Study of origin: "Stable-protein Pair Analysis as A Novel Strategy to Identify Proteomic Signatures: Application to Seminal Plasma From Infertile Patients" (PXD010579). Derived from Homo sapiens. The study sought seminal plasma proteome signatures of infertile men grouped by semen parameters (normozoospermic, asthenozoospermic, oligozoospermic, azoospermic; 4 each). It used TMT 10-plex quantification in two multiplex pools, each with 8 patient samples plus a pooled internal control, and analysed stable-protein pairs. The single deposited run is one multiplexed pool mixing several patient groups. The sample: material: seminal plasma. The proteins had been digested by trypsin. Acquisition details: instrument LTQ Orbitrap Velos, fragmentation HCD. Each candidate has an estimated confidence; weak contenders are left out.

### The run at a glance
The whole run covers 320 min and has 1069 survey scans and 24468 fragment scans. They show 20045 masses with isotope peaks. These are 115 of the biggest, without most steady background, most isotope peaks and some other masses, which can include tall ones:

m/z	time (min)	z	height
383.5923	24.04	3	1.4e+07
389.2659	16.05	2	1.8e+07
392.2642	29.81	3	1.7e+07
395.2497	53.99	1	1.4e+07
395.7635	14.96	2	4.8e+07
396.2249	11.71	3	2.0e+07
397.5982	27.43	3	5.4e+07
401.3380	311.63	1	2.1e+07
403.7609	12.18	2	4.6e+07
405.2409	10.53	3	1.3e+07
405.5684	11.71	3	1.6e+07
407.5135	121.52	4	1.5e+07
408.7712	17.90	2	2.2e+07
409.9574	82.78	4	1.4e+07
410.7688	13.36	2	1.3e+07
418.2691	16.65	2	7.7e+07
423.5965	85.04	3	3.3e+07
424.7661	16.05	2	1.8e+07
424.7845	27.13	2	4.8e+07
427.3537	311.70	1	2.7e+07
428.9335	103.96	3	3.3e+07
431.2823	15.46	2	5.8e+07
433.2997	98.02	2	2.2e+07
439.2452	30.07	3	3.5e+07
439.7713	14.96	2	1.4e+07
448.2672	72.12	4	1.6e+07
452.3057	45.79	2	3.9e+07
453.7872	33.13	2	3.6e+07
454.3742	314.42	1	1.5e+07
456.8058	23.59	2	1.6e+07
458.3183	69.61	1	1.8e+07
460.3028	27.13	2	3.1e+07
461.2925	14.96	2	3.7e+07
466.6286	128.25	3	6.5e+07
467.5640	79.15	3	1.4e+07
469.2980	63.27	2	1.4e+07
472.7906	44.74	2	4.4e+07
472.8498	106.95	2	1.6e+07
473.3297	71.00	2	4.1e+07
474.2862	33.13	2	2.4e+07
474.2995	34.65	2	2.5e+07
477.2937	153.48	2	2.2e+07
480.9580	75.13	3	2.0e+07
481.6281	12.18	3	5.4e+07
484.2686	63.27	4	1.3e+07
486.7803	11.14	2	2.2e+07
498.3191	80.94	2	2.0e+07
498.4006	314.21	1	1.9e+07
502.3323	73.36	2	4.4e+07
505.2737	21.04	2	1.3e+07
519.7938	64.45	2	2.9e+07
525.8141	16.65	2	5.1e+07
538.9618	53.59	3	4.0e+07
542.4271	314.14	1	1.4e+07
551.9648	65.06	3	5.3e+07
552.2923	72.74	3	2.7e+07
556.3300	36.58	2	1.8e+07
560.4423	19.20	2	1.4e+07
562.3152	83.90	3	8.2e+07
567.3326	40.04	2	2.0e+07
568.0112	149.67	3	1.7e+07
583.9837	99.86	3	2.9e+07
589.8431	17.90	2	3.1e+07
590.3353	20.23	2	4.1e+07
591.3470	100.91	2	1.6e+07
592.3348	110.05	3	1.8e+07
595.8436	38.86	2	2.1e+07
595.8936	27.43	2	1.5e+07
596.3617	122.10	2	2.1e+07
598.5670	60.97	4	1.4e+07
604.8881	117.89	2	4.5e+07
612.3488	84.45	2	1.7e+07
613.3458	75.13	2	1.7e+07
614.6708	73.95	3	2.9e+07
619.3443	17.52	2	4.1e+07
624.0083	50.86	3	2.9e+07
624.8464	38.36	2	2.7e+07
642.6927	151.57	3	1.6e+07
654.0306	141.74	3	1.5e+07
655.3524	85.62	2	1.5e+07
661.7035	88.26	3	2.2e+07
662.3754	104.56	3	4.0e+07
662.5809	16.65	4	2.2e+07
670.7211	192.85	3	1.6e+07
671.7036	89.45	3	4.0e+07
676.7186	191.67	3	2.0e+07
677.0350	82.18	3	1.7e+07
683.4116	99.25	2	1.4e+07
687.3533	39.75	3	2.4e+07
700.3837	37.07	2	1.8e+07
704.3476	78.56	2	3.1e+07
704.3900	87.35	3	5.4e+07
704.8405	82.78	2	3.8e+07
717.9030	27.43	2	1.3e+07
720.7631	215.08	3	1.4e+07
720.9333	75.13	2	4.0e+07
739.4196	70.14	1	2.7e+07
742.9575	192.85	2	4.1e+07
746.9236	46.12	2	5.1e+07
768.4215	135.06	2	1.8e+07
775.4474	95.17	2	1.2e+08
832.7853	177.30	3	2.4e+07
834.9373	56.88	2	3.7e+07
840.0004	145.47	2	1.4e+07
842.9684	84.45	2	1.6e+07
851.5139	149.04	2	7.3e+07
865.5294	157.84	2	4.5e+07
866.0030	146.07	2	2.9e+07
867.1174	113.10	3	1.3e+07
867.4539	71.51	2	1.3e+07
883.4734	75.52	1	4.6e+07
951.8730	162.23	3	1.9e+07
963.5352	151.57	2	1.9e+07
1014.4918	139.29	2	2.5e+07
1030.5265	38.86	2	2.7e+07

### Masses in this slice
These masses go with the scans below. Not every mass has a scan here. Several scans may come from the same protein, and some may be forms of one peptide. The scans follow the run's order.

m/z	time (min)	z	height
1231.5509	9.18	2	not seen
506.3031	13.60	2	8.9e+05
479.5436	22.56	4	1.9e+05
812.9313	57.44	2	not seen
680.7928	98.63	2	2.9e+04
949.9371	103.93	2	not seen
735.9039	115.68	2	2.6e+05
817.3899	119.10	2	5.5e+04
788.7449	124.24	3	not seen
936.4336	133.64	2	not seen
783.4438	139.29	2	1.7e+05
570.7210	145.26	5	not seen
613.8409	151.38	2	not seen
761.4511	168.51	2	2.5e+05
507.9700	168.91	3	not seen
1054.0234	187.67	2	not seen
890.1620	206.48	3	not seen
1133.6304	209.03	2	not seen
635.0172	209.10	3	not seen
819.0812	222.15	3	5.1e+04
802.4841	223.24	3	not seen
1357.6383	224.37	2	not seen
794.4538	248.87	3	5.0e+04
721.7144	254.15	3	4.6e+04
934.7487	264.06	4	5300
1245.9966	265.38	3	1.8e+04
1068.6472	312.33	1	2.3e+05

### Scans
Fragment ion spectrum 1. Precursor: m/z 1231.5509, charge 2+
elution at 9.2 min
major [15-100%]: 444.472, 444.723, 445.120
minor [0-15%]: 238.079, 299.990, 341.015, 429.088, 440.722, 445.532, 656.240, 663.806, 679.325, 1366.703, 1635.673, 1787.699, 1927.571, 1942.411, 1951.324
Labelled peaks: no assignments
Best candidate: unassigned

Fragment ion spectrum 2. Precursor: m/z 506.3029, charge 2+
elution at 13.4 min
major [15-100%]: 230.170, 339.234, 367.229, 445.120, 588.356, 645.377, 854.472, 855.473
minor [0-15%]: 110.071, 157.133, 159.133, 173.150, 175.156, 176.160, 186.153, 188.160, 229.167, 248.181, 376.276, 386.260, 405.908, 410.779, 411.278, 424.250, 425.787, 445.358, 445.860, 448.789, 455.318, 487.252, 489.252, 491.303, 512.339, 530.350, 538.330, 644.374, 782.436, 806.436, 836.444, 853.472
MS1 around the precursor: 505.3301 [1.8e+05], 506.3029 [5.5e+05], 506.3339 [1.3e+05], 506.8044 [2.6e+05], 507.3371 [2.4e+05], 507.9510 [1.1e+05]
Labelled peaks: no assignments
Best candidate: unknown

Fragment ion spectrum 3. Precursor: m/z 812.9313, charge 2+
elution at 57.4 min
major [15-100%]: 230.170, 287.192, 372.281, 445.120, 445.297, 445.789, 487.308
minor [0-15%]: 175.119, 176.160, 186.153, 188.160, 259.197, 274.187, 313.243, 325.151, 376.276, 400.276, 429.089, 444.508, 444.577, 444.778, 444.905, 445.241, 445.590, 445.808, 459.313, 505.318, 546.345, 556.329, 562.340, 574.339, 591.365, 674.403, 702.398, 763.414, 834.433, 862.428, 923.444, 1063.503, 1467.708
Labelled peaks: 175.119 y1 +R, 274.187 y2 +V, 287.192 b1 +[TMT6plex]-G, 400.276 b2 +I, 487.308 b3 +S, 556.329 y4-17, 259.197 a1, 372.281 a2, 459.313 a3, 230.170 intact tag
Best candidate: [TMT6plex]-GISDGTEYWIVR - 65%
From: Cathepsin Z (CTSZ, Q9UBR2), if the peptide is right

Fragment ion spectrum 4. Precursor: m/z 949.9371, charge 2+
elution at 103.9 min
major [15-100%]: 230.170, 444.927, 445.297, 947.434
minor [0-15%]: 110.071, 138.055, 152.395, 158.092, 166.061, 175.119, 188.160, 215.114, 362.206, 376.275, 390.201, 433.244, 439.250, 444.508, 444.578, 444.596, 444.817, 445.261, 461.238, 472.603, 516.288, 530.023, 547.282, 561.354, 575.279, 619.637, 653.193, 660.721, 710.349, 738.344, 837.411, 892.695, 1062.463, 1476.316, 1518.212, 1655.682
Labelled peaks: 175.119 y1 +R, 516.288 y5, 947.434 y9, 1062.463 y10 +N[Deamidated], 390.201 b1 +[TMT6plex]-C[Carbamidomethyl], 461.238 b2 +A, 575.279 b3 +N, 738.344 b4 +Y, 837.411 b5 +V, 158.092 y1-17, 215.114 y2-17, 362.206 a1, 433.244 a2, 547.282 a3, 710.349 a4, 230.170 intact tag
Best candidate: [TMT6plex]-C[Carbamidomethyl]ANYVN[Deamidated]GNMENAVGR - 90%
From: Neprilysin (MME, P08473)

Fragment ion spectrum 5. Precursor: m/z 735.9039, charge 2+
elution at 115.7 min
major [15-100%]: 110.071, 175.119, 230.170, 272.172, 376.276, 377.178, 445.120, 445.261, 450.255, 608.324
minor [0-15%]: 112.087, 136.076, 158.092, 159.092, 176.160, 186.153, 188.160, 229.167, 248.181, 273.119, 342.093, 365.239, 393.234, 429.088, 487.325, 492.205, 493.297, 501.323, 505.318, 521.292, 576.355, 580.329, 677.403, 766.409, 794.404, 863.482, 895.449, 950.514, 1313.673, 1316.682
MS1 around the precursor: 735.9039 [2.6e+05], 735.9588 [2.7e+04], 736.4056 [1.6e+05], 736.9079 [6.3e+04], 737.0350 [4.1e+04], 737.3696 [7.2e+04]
Labelled peaks: 376.276 y1 +K[TMT6plex], 505.318 y2 +E, 576.355 y3 +A, 677.403 y4 +T, 863.482 y5 +W, 950.514 y6 +S, 393.234 b1 +[TMT6plex]-Y, 450.255 b2 +G, 521.292 b3 +A, 608.324 b4 +S, 794.404 b5 +W, 895.449 b6 +T, 365.239 a1, 493.297 a3, 580.329 a4, 766.409 a5, 136.076 imm Y, 159.092 imm W, 230.170 intact tag
Best candidate: [TMT6plex]-YGASWTAEK[TMT6plex] - 99%
From: Neprilysin (MME, P08473)

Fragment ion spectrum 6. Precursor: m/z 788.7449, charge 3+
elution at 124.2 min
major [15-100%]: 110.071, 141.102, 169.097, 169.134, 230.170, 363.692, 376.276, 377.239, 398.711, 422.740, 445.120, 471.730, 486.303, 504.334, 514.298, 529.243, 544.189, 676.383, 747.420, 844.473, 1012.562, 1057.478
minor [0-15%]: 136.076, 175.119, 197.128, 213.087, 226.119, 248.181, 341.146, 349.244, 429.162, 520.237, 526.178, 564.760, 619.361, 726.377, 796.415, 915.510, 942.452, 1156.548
Labelled peaks: 376.276 y1 +K[TMT6plex], 504.334 y2 +Q, 619.361 y3 +D, 676.383 y4 +G, 747.420 y5 +A, 844.473 y6 +P, 422.740 y6^2+, 915.510 y7 +A, 1012.562 y8 +P, 377.239 b1 +[TMT6plex]-F, 514.298 b2 +H, 726.377 b4 +PD, 363.692 b4^2+, 942.452 b6 +TD, 471.730 b6^2+, 1057.478 b7 +D, 529.243 b7^2+, 1156.548 b8 +V, 520.237 b7-18^2+, 349.244 a1, 486.303 a2, 141.102 PA-28 internal, 169.097 PA internal, 169.134 VP-28 internal, 197.128 VP internal, 213.087 PD internal, 226.119 PAG internal, 341.146 PAGD internal, 429.162 PDTD internal, 544.189 PDTDD internal, 110.071 imm H, 230.170 intact tag
Best candidate: [TMT6plex]-FHPDTDDVPVPAPAGDQK[TMT6plex] - 99%
From: Nucleobindin-1 (NUCB1, Q02818)

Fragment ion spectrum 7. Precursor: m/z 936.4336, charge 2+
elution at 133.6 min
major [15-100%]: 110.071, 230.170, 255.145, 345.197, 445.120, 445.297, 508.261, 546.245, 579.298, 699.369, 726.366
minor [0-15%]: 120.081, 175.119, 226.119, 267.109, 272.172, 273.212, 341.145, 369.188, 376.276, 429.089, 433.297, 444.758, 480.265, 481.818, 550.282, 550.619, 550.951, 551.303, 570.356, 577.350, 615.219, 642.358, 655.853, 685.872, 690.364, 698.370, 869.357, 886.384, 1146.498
Labelled peaks: 175.119 y1 +R, 272.172 y2 +P, 546.245 y4 +C[Carbamidomethyl]N, 886.384 y7 +PQD, 1146.498 y9 +PY, 345.197 b1 +[TMT6plex]-D, 508.261 b2 +Y, 579.298 b3 +A, 726.366 b4 +F, 255.145 y2-17, 369.188 y3-17, 869.357 y7-17, 480.265 a2, 551.303 a3, 698.370 a4, 341.145 PQD internal, 615.219 PQDC[Carbamidomethyl]N internal, 120.081 imm F, 230.170 intact tag
Best candidate: [TMT6plex]-DYAFPYPQDC[Carbamidomethyl]NPR - 99%
From: Peptidase inhibitor 15 (PI15, O43692)

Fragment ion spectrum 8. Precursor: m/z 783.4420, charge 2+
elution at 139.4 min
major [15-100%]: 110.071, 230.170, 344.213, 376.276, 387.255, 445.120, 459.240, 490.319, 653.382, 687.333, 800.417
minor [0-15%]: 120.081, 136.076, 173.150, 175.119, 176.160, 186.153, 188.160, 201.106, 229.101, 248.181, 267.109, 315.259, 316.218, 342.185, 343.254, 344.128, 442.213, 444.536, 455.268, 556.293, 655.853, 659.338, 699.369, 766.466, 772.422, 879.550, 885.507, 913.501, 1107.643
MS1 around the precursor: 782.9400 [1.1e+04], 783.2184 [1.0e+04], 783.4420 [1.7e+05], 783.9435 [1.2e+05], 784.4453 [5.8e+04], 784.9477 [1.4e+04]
Labelled peaks: 376.276 y1 +K[TMT6plex], 490.319 y2 +N, 653.382 y3 +Y, 766.466 y4 +L, 879.550 y5 +L, 1107.643 y7 +PM, 344.213 b1 +[TMT6plex]-N, 459.240 b2 +D, 556.293 b3 +P, 687.333 b4 +M, 800.417 b5 +L, 913.501 b6 +L, 442.213 b2-17, 316.218 a1, 659.338 a4, 772.422 a5, 885.507 a6, 201.106 PM-28 internal, 229.101 PM internal, 342.185 PML internal, 344.128 DPM internal, 455.268 PMLL internal, 136.076 imm Y, 230.170 intact tag
Best candidate: [TMT6plex]-NDPMLLYNK[TMT6plex] - 99%
From: Neprilysin (MME, P08473)

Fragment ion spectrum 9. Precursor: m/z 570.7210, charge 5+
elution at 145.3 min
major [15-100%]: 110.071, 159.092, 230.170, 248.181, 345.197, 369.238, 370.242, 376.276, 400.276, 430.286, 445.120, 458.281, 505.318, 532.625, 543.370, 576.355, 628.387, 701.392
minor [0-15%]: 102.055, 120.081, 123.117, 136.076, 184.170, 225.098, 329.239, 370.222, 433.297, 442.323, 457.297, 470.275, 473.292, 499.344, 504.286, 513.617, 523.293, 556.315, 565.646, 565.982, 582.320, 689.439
Labelled peaks: 376.276 y1 +K[TMT6plex], 505.318 y2 +E, 576.355 y3 +A, 689.439 y4 +L, 329.239 b1 +[TMT6plex]-V, 400.276 b2 +A, 499.344 b3 +V, 628.387 b4 +E, 701.392 b8^2+, 513.617 b9^3+ +H, 532.625 b10^3+ +G, 565.646 b11^3+ +V, 225.098 SH internal, 473.292 DK[TMT6plex] internal, 102.055 imm E, 110.071 imm H, 159.092 imm W, 230.170 intact tag, 565.982 b11^3+ iso1
Best candidate: [TMT6plex]-VAVEWDK[TMT6plex]DHGVLESHLAEK[TMT6plex] - 99%
From: Soluble calcium-activated nucleotidase 1 (CANT1, Q8WVQ1)

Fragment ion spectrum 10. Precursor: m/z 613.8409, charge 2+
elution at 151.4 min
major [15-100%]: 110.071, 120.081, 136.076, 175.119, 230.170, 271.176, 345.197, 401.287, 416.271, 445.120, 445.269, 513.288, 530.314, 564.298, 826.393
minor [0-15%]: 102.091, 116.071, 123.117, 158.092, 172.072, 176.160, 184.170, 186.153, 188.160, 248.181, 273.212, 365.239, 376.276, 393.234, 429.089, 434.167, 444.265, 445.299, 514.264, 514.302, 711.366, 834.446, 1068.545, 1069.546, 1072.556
Labelled peaks: 175.119 y1 +R, 401.287 y3 +IL, 834.446 y7, 393.234 b1 +[TMT6plex]-Y, 564.298 b3 +GN, 711.366 b4 +F, 826.393 b5 +D, 158.092 y1-17, 271.176 y2-17, 365.239 a1, 434.167 GNFD internal, 120.081 imm F, 136.076 imm Y, 230.170 intact tag
Best candidate: [TMT6plex]-YGNFDILR - 98%
From: Neprilysin (MME, P08473)

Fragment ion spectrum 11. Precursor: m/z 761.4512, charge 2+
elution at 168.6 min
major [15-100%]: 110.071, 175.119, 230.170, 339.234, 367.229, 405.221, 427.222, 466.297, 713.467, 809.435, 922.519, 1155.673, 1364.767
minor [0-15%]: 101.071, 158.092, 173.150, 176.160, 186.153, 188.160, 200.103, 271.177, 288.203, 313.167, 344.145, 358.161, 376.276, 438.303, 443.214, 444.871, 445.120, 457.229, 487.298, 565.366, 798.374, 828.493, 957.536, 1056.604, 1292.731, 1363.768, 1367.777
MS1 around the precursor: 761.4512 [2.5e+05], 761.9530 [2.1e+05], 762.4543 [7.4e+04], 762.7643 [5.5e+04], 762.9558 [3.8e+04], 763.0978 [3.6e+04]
Labelled peaks: 175.119 y1 +R, 288.203 y2 +I, 487.298 y4 +AQ, 713.467 y6 +LI, 828.493 y7 +D, 957.536 y8 +E, 1056.604 y9 +V, 1155.673 y10 +V, 367.229 b1 +[TMT6plex]-H, 466.297 b2 +V, 565.366 b3 +V, 809.435 b5 +ED, 405.221 b5^2+, 922.519 b6 +L, 158.092 y1-17, 271.177 y2-17, 339.234 a1, 438.303 a2, 200.103 AQ internal, 344.145 VED internal, 358.161 EDL internal, 443.214 VVED internal, 457.229 VEDL internal, 101.071 imm Q, 110.071 imm H, 230.170 intact tag
Best candidate: [TMT6plex]-HVVEDLIAQIR - 99%
From: Neprilysin (MME, P08473)

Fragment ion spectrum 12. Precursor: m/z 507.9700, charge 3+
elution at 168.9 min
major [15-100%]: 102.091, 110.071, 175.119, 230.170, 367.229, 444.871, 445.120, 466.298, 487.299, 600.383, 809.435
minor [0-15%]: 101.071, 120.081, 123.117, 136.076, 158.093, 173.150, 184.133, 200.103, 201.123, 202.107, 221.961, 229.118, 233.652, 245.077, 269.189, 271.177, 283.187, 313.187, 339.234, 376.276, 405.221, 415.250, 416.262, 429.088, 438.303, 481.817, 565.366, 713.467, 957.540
The same neutral mass as scan 11, at another charge and at about the same time. Recurring here: that scan's b2, b3, b5, b5^2+, y1, y4, y6 and y8.
Labelled peaks: 175.119 y1 +R, 416.262 y3 +QI, 487.299 y4 +A, 600.383 y5 +I, 713.467 y6 +L, 957.540 y8 +ED, 367.229 b1 +[TMT6plex]-H, 466.298 b2 +V, 233.652 b2^2+, 565.366 b3 +V, 283.187 b3^2+, 809.435 b5 +ED, 405.221 b5^2+, 158.093 y1-17, 271.177 y2-17, 339.234 a1, 438.303 a2, 200.103 AQ internal, 201.123 VE-28 internal, 229.118 VE internal, 245.077 ED internal, 313.187 IAQ internal, 101.071 imm Q, 110.071 imm H, 230.170 intact tag
Best candidate: [TMT6plex]-HVVEDLIAQIR - 99%
From: Neprilysin (MME, P08473)

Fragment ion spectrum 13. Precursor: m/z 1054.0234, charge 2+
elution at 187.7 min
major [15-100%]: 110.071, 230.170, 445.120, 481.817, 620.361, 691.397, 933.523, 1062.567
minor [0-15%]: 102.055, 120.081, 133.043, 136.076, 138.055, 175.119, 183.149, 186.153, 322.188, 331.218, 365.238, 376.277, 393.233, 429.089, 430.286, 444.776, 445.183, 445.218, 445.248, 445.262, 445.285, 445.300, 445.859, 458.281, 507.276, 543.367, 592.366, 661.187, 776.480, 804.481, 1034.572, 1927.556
Labelled peaks: 393.233 b1 +[TMT6plex]-Y, 507.276 b2 +N, 620.361 b3 +L, 691.397 b4 +A, 804.481 b5 +I, 933.523 b6 +E, 1062.567 b7 +E, 365.238 a1, 592.366 a3, 1034.572 a7, 102.055 imm E, 110.071 imm H, 120.081 imm F, 133.043 imm C(cam), 136.076 imm Y, 230.170 intact tag
Best candidate: [TMT6plex]-YNLAIEEHC[Carbamidomethyl]TFGDPIV - 90%
From: Cathepsin Z (CTSZ, Q9UBR2)

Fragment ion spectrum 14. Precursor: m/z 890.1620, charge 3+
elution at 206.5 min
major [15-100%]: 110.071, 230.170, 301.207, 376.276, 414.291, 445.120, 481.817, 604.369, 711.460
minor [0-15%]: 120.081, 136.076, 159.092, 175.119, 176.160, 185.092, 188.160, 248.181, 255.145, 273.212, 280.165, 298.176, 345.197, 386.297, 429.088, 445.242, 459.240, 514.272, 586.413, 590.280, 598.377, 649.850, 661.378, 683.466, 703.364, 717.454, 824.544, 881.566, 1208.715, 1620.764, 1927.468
Labelled peaks: 376.276 y1 +K[TMT6plex], 604.369 y3 +PM, 717.454 y4 +L, 301.207 b1 +[TMT6plex]-A, 414.291 b2 +I, 598.377 b4 +PS, 711.460 b5 +I, 824.544 b6 +I, 881.566 b7 +G, 1208.715 b10 +VNN, 273.212 a1, 386.297 a2, 683.466 a5, 185.092 PS internal, 280.165 IPS-18 internal, 298.176 IPS internal, 110.071 imm H, 120.081 imm F, 230.170 intact tag
Best candidate: [TMT6plex]-AIPSIIGVNNHEC[Carbamidomethyl]GFLLPMK[TMT6plex] - 99%
From: Carboxylesterase 5A (CES5A, Q6NT32)

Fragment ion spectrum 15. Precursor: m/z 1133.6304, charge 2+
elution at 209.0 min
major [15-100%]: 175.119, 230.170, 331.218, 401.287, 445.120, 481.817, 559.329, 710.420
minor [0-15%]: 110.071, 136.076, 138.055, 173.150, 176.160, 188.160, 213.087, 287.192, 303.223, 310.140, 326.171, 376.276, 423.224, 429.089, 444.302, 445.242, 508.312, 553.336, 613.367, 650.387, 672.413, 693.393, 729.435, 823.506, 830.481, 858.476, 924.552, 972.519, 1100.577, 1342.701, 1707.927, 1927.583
Labelled peaks: 175.119 y1 +R, 401.287 y3 +LL, 613.367 y5 +PD, 710.420 y6 +P, 823.506 y7 +L, 924.552 y8 +T, 1707.927 y15, 331.218 b1 +[TMT6plex]-T, 444.302 b2 +L, 559.329 b3 +D, 672.413 b4 +L, 729.435 b5 +G, 858.476 b6 +E, 972.519 b7 +N, 1100.577 b8 +Q, 1342.701 b10 +LE, 693.393 y6-17, 303.223 a1, 830.481 a6, 213.087 PD internal, 310.140 PPD internal, 326.171 PDL internal, 423.224 LPPD internal, 230.170 intact tag
Best candidate: [TMT6plex]-TLDLGENQLETLPPDLLR - 99%
From: Leucine-rich alpha-2-glycoprotein (LRG1, P02750)

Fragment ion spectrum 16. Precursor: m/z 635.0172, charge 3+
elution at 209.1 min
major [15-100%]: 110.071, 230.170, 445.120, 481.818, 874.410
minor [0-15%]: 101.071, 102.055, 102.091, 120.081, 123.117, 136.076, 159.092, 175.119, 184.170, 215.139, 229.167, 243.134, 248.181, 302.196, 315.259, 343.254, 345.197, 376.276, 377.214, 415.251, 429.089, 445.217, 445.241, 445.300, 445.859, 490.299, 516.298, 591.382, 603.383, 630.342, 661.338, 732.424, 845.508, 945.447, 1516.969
Labelled peaks: 175.119 y1 +R, 377.214 y3 +TT, 490.299 y4 +L, 603.383 y5 +I, 302.196 y5^2+, 732.424 y6 +E, 845.508 y7 +I, 415.251 b3 +[TMT6plex]-GAG, 516.298 b4 +T, 630.342 b5 +N, 874.410 b7 +ED, 945.447 b8 +A, 102.055 imm E, 230.170 intact tag
Best candidate: [TMT6plex]-GAGTNEDALIEILTTR - 99%
From: Annexin A3 (ANXA3, P12429)

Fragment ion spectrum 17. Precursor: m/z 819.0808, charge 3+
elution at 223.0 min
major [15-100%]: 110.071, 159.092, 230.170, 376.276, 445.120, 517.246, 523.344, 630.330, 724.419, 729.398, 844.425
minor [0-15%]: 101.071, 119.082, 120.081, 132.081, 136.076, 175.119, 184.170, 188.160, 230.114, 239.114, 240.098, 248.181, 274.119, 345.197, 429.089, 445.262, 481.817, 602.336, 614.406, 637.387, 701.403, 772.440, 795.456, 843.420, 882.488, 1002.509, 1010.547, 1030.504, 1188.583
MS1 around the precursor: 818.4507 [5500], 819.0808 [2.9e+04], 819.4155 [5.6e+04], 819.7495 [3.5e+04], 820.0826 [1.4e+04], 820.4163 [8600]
Labelled peaks: 376.276 y1 +K[TMT6plex], 523.344 y2 +F, 637.387 y3 +N, 724.419 y4 +S, 795.456 y5 +A, 882.488 y6 +S, 1010.547 y7 +Q, 345.197 b1 +[TMT6plex]-D, 517.246 b3 +GD, 630.330 b4 +L, 729.398 b5 +V, 844.425 b6 +D, 1030.504 b7 +W, 602.336 a4, 701.403 a5, 1002.509 a7, 230.114 TQ internal, 101.071 imm Q, 120.081 imm F, 159.092 imm W, 230.170 intact tag
Best candidate: [TMT6plex]-DGDLVDWWTQQSASNFK[TMT6plex] - 99%
From: Neprilysin (MME, P08473)

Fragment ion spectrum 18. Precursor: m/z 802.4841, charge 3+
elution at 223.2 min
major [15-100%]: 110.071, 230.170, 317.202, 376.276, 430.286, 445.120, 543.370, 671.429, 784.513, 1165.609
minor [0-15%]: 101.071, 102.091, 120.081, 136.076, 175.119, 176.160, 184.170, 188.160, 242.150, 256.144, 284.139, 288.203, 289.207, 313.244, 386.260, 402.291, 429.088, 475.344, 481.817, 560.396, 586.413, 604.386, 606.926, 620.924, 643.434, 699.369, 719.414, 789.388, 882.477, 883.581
Labelled peaks: 376.276 y1 +K[TMT6plex], 475.344 y2 +V, 604.386 y3 +E, 719.414 y4 +D, 882.477 y5 +Y, 1165.609 y7 +PW, 317.202 b1 +[TMT6plex]-S, 430.286 b2 +I, 543.370 b3 +L, 671.429 b4 +Q, 784.513 b5 +L, 883.581 b6 +V, 620.924 b7^2+ +K[TMT6plex], 289.207 a1, 402.291 a2, 643.434 a4, 242.150 LQ internal, 256.144 PW-28 internal, 284.139 PW internal, 101.071 imm Q, 136.076 imm Y, 230.170 intact tag
Best candidate: [TMT6plex]-SILQLVK[TMT6plex]PWYDEVK[TMT6plex] - 99%
From: Peptidase inhibitor 15 (PI15, O43692)

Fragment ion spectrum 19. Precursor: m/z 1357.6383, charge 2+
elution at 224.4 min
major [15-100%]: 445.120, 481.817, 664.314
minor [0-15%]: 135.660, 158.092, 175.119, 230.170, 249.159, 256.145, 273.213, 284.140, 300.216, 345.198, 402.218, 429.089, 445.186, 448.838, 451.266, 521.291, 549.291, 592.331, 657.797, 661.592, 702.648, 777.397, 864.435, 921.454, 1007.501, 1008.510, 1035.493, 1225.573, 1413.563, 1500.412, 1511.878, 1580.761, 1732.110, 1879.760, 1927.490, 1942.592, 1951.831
Labelled peaks: 175.119 y1 +R, 451.266 y3 +LY, 1008.510 y8, 345.198 b1 +[TMT6plex]-D, 402.218 b2 +G, 549.291 b3 +F, 664.314 b4 +D, 777.397 b5 +I, 864.435 b6 +S, 921.454 b7 +G, 1035.493 b8 +N, 158.092 y1-17, 521.291 a3, 1007.501 a8, 230.170 intact tag
Best candidate: [TMT6plex]-DGFDISGNPWIC[Carbamidomethyl]DQNLSDLYR - 99%
From: Leucine-rich alpha-2-glycoprotein (LRG1, P02750)

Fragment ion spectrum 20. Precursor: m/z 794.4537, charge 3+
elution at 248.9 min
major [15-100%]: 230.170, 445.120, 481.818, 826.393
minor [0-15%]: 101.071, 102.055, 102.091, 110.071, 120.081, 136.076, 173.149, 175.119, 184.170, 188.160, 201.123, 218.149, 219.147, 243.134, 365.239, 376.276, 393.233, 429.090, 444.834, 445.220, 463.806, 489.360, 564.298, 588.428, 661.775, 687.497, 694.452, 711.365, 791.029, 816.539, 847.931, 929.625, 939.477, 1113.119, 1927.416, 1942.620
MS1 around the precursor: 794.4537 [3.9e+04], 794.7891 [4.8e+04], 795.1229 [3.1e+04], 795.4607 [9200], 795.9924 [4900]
Against scan 10, the neutral mass is about 1154.67 Da heavier. Recurring here: scan 10's b1, b3, b4 and b5.
Labelled peaks: 376.276 y1 +K[TMT6plex], 489.360 y2 +L, 588.428 y3 +V, 687.497 y4 +V, 816.539 y5 +E, 929.625 y6 +L, 393.233 b1 +[TMT6plex]-Y, 564.298 b3 +GN, 711.365 b4 +F, 826.393 b5 +D, 939.477 b6 +I, 847.931 b12^2+, 365.239 a1, 102.055 imm E, 120.081 imm F, 136.076 imm Y, 230.170 intact tag
Best candidate: [TMT6plex]-YGNFDILRDELEVVLK[TMT6plex] - 99%
From: Neprilysin (MME, P08473)

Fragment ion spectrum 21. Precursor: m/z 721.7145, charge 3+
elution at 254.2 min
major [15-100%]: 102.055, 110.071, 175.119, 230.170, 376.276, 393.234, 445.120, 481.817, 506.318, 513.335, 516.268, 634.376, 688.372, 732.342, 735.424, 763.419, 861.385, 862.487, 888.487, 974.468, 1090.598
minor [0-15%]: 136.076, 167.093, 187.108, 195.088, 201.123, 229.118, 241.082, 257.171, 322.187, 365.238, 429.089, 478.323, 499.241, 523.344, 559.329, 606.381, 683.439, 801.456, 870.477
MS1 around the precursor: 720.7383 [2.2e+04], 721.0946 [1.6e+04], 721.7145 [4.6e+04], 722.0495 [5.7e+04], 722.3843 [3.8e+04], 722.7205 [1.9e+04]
Labelled peaks: 175.119 y1 +R, 322.187 y2 +F, 516.268 y4 +GH, 732.342 y6 +TD, 861.385 y7 +E, 974.468 y8 +L, 393.234 b1 +[TMT6plex]-Y, 506.318 b2 +L, 634.376 b3 +Q, 763.419 b4 +E, 862.487 b5 +V, 1090.598 b7 +ID, 499.241 y4-17, 365.238 a1, 478.323 a2, 606.381 a3, 735.424 a4, 167.093 GH-28 internal, 195.088 GH internal, 201.123 EV-28 internal, 229.118 EV internal, 102.055 imm E, 110.071 imm H, 136.076 imm Y, 230.170 intact tag
Best candidate: [TMT6plex]-YLQEVIDVLETDGHFR - 99%
From: Nucleobindin-1 (NUCB1, Q02818)

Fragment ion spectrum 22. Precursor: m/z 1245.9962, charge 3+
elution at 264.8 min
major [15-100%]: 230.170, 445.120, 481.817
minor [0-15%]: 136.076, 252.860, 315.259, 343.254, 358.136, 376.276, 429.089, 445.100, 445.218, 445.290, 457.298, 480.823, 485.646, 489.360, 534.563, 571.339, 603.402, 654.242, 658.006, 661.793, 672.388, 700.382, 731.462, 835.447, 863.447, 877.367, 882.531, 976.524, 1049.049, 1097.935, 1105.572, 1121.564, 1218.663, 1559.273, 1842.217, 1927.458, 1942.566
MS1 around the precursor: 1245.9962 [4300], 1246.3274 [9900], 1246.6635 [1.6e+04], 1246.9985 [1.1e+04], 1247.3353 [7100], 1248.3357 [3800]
Labelled peaks: 376.276 y1 +K[TMT6plex], 489.360 y2 +L, 603.402 y3 +N, 731.462 y4 +Q, 343.254 b1 +[TMT6plex]-L, 457.298 b2 +N, 571.339 b3 +N, 700.382 b4 +E, 863.447 b5 +Y, 976.524 b6 +L, 1105.572 b7 +E, 1218.663 b8 +L, 1049.049 b13^2+, 315.259 a1, 672.388 a4, 835.447 a5, 136.076 imm Y, 230.170 intact tag
Best candidate: [TMT6plex]-LNNEYLELNYK[TMT6plex]EDEYFENIIQNLK[TMT6plex] - 99%
From: Neprilysin (MME, P08473)

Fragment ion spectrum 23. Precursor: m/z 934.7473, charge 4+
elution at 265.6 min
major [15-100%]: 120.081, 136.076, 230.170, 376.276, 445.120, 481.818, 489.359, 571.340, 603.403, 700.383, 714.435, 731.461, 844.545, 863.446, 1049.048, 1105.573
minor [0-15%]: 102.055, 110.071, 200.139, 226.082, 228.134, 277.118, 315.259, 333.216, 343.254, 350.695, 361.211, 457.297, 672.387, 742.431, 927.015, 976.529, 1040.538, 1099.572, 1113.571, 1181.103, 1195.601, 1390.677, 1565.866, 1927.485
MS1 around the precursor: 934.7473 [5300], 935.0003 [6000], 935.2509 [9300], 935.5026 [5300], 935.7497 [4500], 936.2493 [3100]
Same neutral mass as scan 22, at another charge. The peaks in common include that scan's b5, b6, b7, b13^2+, y1, y2, y3 and y4.
Labelled peaks: 376.276 y1 +K[TMT6plex], 489.359 y2 +L, 603.403 y3 +N, 731.461 y4 +Q, 844.545 y5 +I, 343.254 b1 +[TMT6plex]-L, 457.297 b2 +N, 571.340 b3 +N, 700.383 b4 +E, 863.446 b5 +Y, 976.529 b6 +L, 1105.573 b7 +E, 927.015 b11^2+, 1049.048 b13^2+ +ED, 1113.571 b14^2+ +E, 714.435 y4-17, 1040.538 b13-17^2+, 315.259 a1, 672.387 a4, 200.139 LN-28 internal, 228.134 LN internal, 277.118 FE internal, 102.055 imm E, 120.081 imm F, 136.076 imm Y, 230.170 intact tag
Best candidate: [TMT6plex]-LNNEYLELNYK[TMT6plex]EDEYFENIIQNLK[TMT6plex] - 99%
From: Neprilysin (MME, P08473)

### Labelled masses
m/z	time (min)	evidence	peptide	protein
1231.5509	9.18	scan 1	not assigned	-
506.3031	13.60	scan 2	not assigned	-
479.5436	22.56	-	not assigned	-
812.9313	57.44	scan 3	[TMT6plex]-GISDGTEYWIVR (uncertain)	CTSZ, if the peptide is right
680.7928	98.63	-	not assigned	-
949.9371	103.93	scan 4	[TMT6plex]-C[Carbamidomethyl]ANYVN[Deamidated]GNMENAVGR	MME
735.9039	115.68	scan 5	[TMT6plex]-YGASWTAEK[TMT6plex]	MME
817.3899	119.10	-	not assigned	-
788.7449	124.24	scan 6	[TMT6plex]-FHPDTDDVPVPAPAGDQK[TMT6plex]	NUCB1
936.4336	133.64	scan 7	[TMT6plex]-DYAFPYPQDC[Carbamidomethyl]NPR	PI15
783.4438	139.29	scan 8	[TMT6plex]-NDPMLLYNK[TMT6plex]	MME
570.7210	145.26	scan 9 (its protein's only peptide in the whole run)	[TMT6plex]-VAVEWDK[TMT6plex]DHGVLESHLAEK[TMT6plex]	CANT1 (rests on one peptide)
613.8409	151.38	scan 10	[TMT6plex]-YGNFDILR	MME
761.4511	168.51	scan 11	[TMT6plex]-HVVEDLIAQIR	MME
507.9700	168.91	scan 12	[TMT6plex]-HVVEDLIAQIR	MME
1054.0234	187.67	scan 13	[TMT6plex]-YNLAIEEHC[Carbamidomethyl]TFGDPIV	CTSZ
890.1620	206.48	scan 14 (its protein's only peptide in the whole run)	[TMT6plex]-AIPSIIGVNNHEC[Carbamidomethyl]GFLLPMK[TMT6plex]	CES5A (rests on one peptide)
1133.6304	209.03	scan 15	[TMT6plex]-TLDLGENQLETLPPDLLR	LRG1
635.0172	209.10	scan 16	[TMT6plex]-GAGTNEDALIEILTTR	ANXA3
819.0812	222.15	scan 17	[TMT6plex]-DGDLVDWWTQQSASNFK[TMT6plex]	MME
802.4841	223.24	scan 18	[TMT6plex]-SILQLVK[TMT6plex]PWYDEVK[TMT6plex]	PI15
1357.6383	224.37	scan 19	[TMT6plex]-DGFDISGNPWIC[Carbamidomethyl]DQNLSDLYR	LRG1
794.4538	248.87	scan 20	[TMT6plex]-YGNFDILRDELEVVLK[TMT6plex]	MME
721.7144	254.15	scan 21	[TMT6plex]-YLQEVIDVLETDGHFR	NUCB1
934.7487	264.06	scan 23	[TMT6plex]-LNNEYLELNYK[TMT6plex]EDEYFENIIQNLK[TMT6plex]	MME
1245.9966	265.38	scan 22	[TMT6plex]-LNNEYLELNYK[TMT6plex]EDEYFENIIQNLK[TMT6plex]	MME
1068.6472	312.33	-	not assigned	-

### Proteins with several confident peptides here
- Scans 4, 5, 8, 10, 11, 12, 17, 20, 22 and 23: 8 peptides of Neprilysin (MME, P08473). These scans cover residues 104-119, 178-186, 294-302, 411-425, 438-448, 493-516 and 600-616 of its 750 residues.
- Scans 6 and 21: 2 peptides of Nucleobindin-1 (NUCB1, Q02818). These scans cover residues 54-69 and 422-439 of its 461 residues.
- Scans 7 and 18: 2 peptides of Peptidase inhibitor 15 (PI15, O43692). These scans cover residues 134-160 of its 258 residues.
- Scans 15 and 19: 2 peptides of Leucine-rich alpha-2-glycoprotein (LRG1, P02750). These scans cover residues 192-209 and 292-312 of its 347 residues.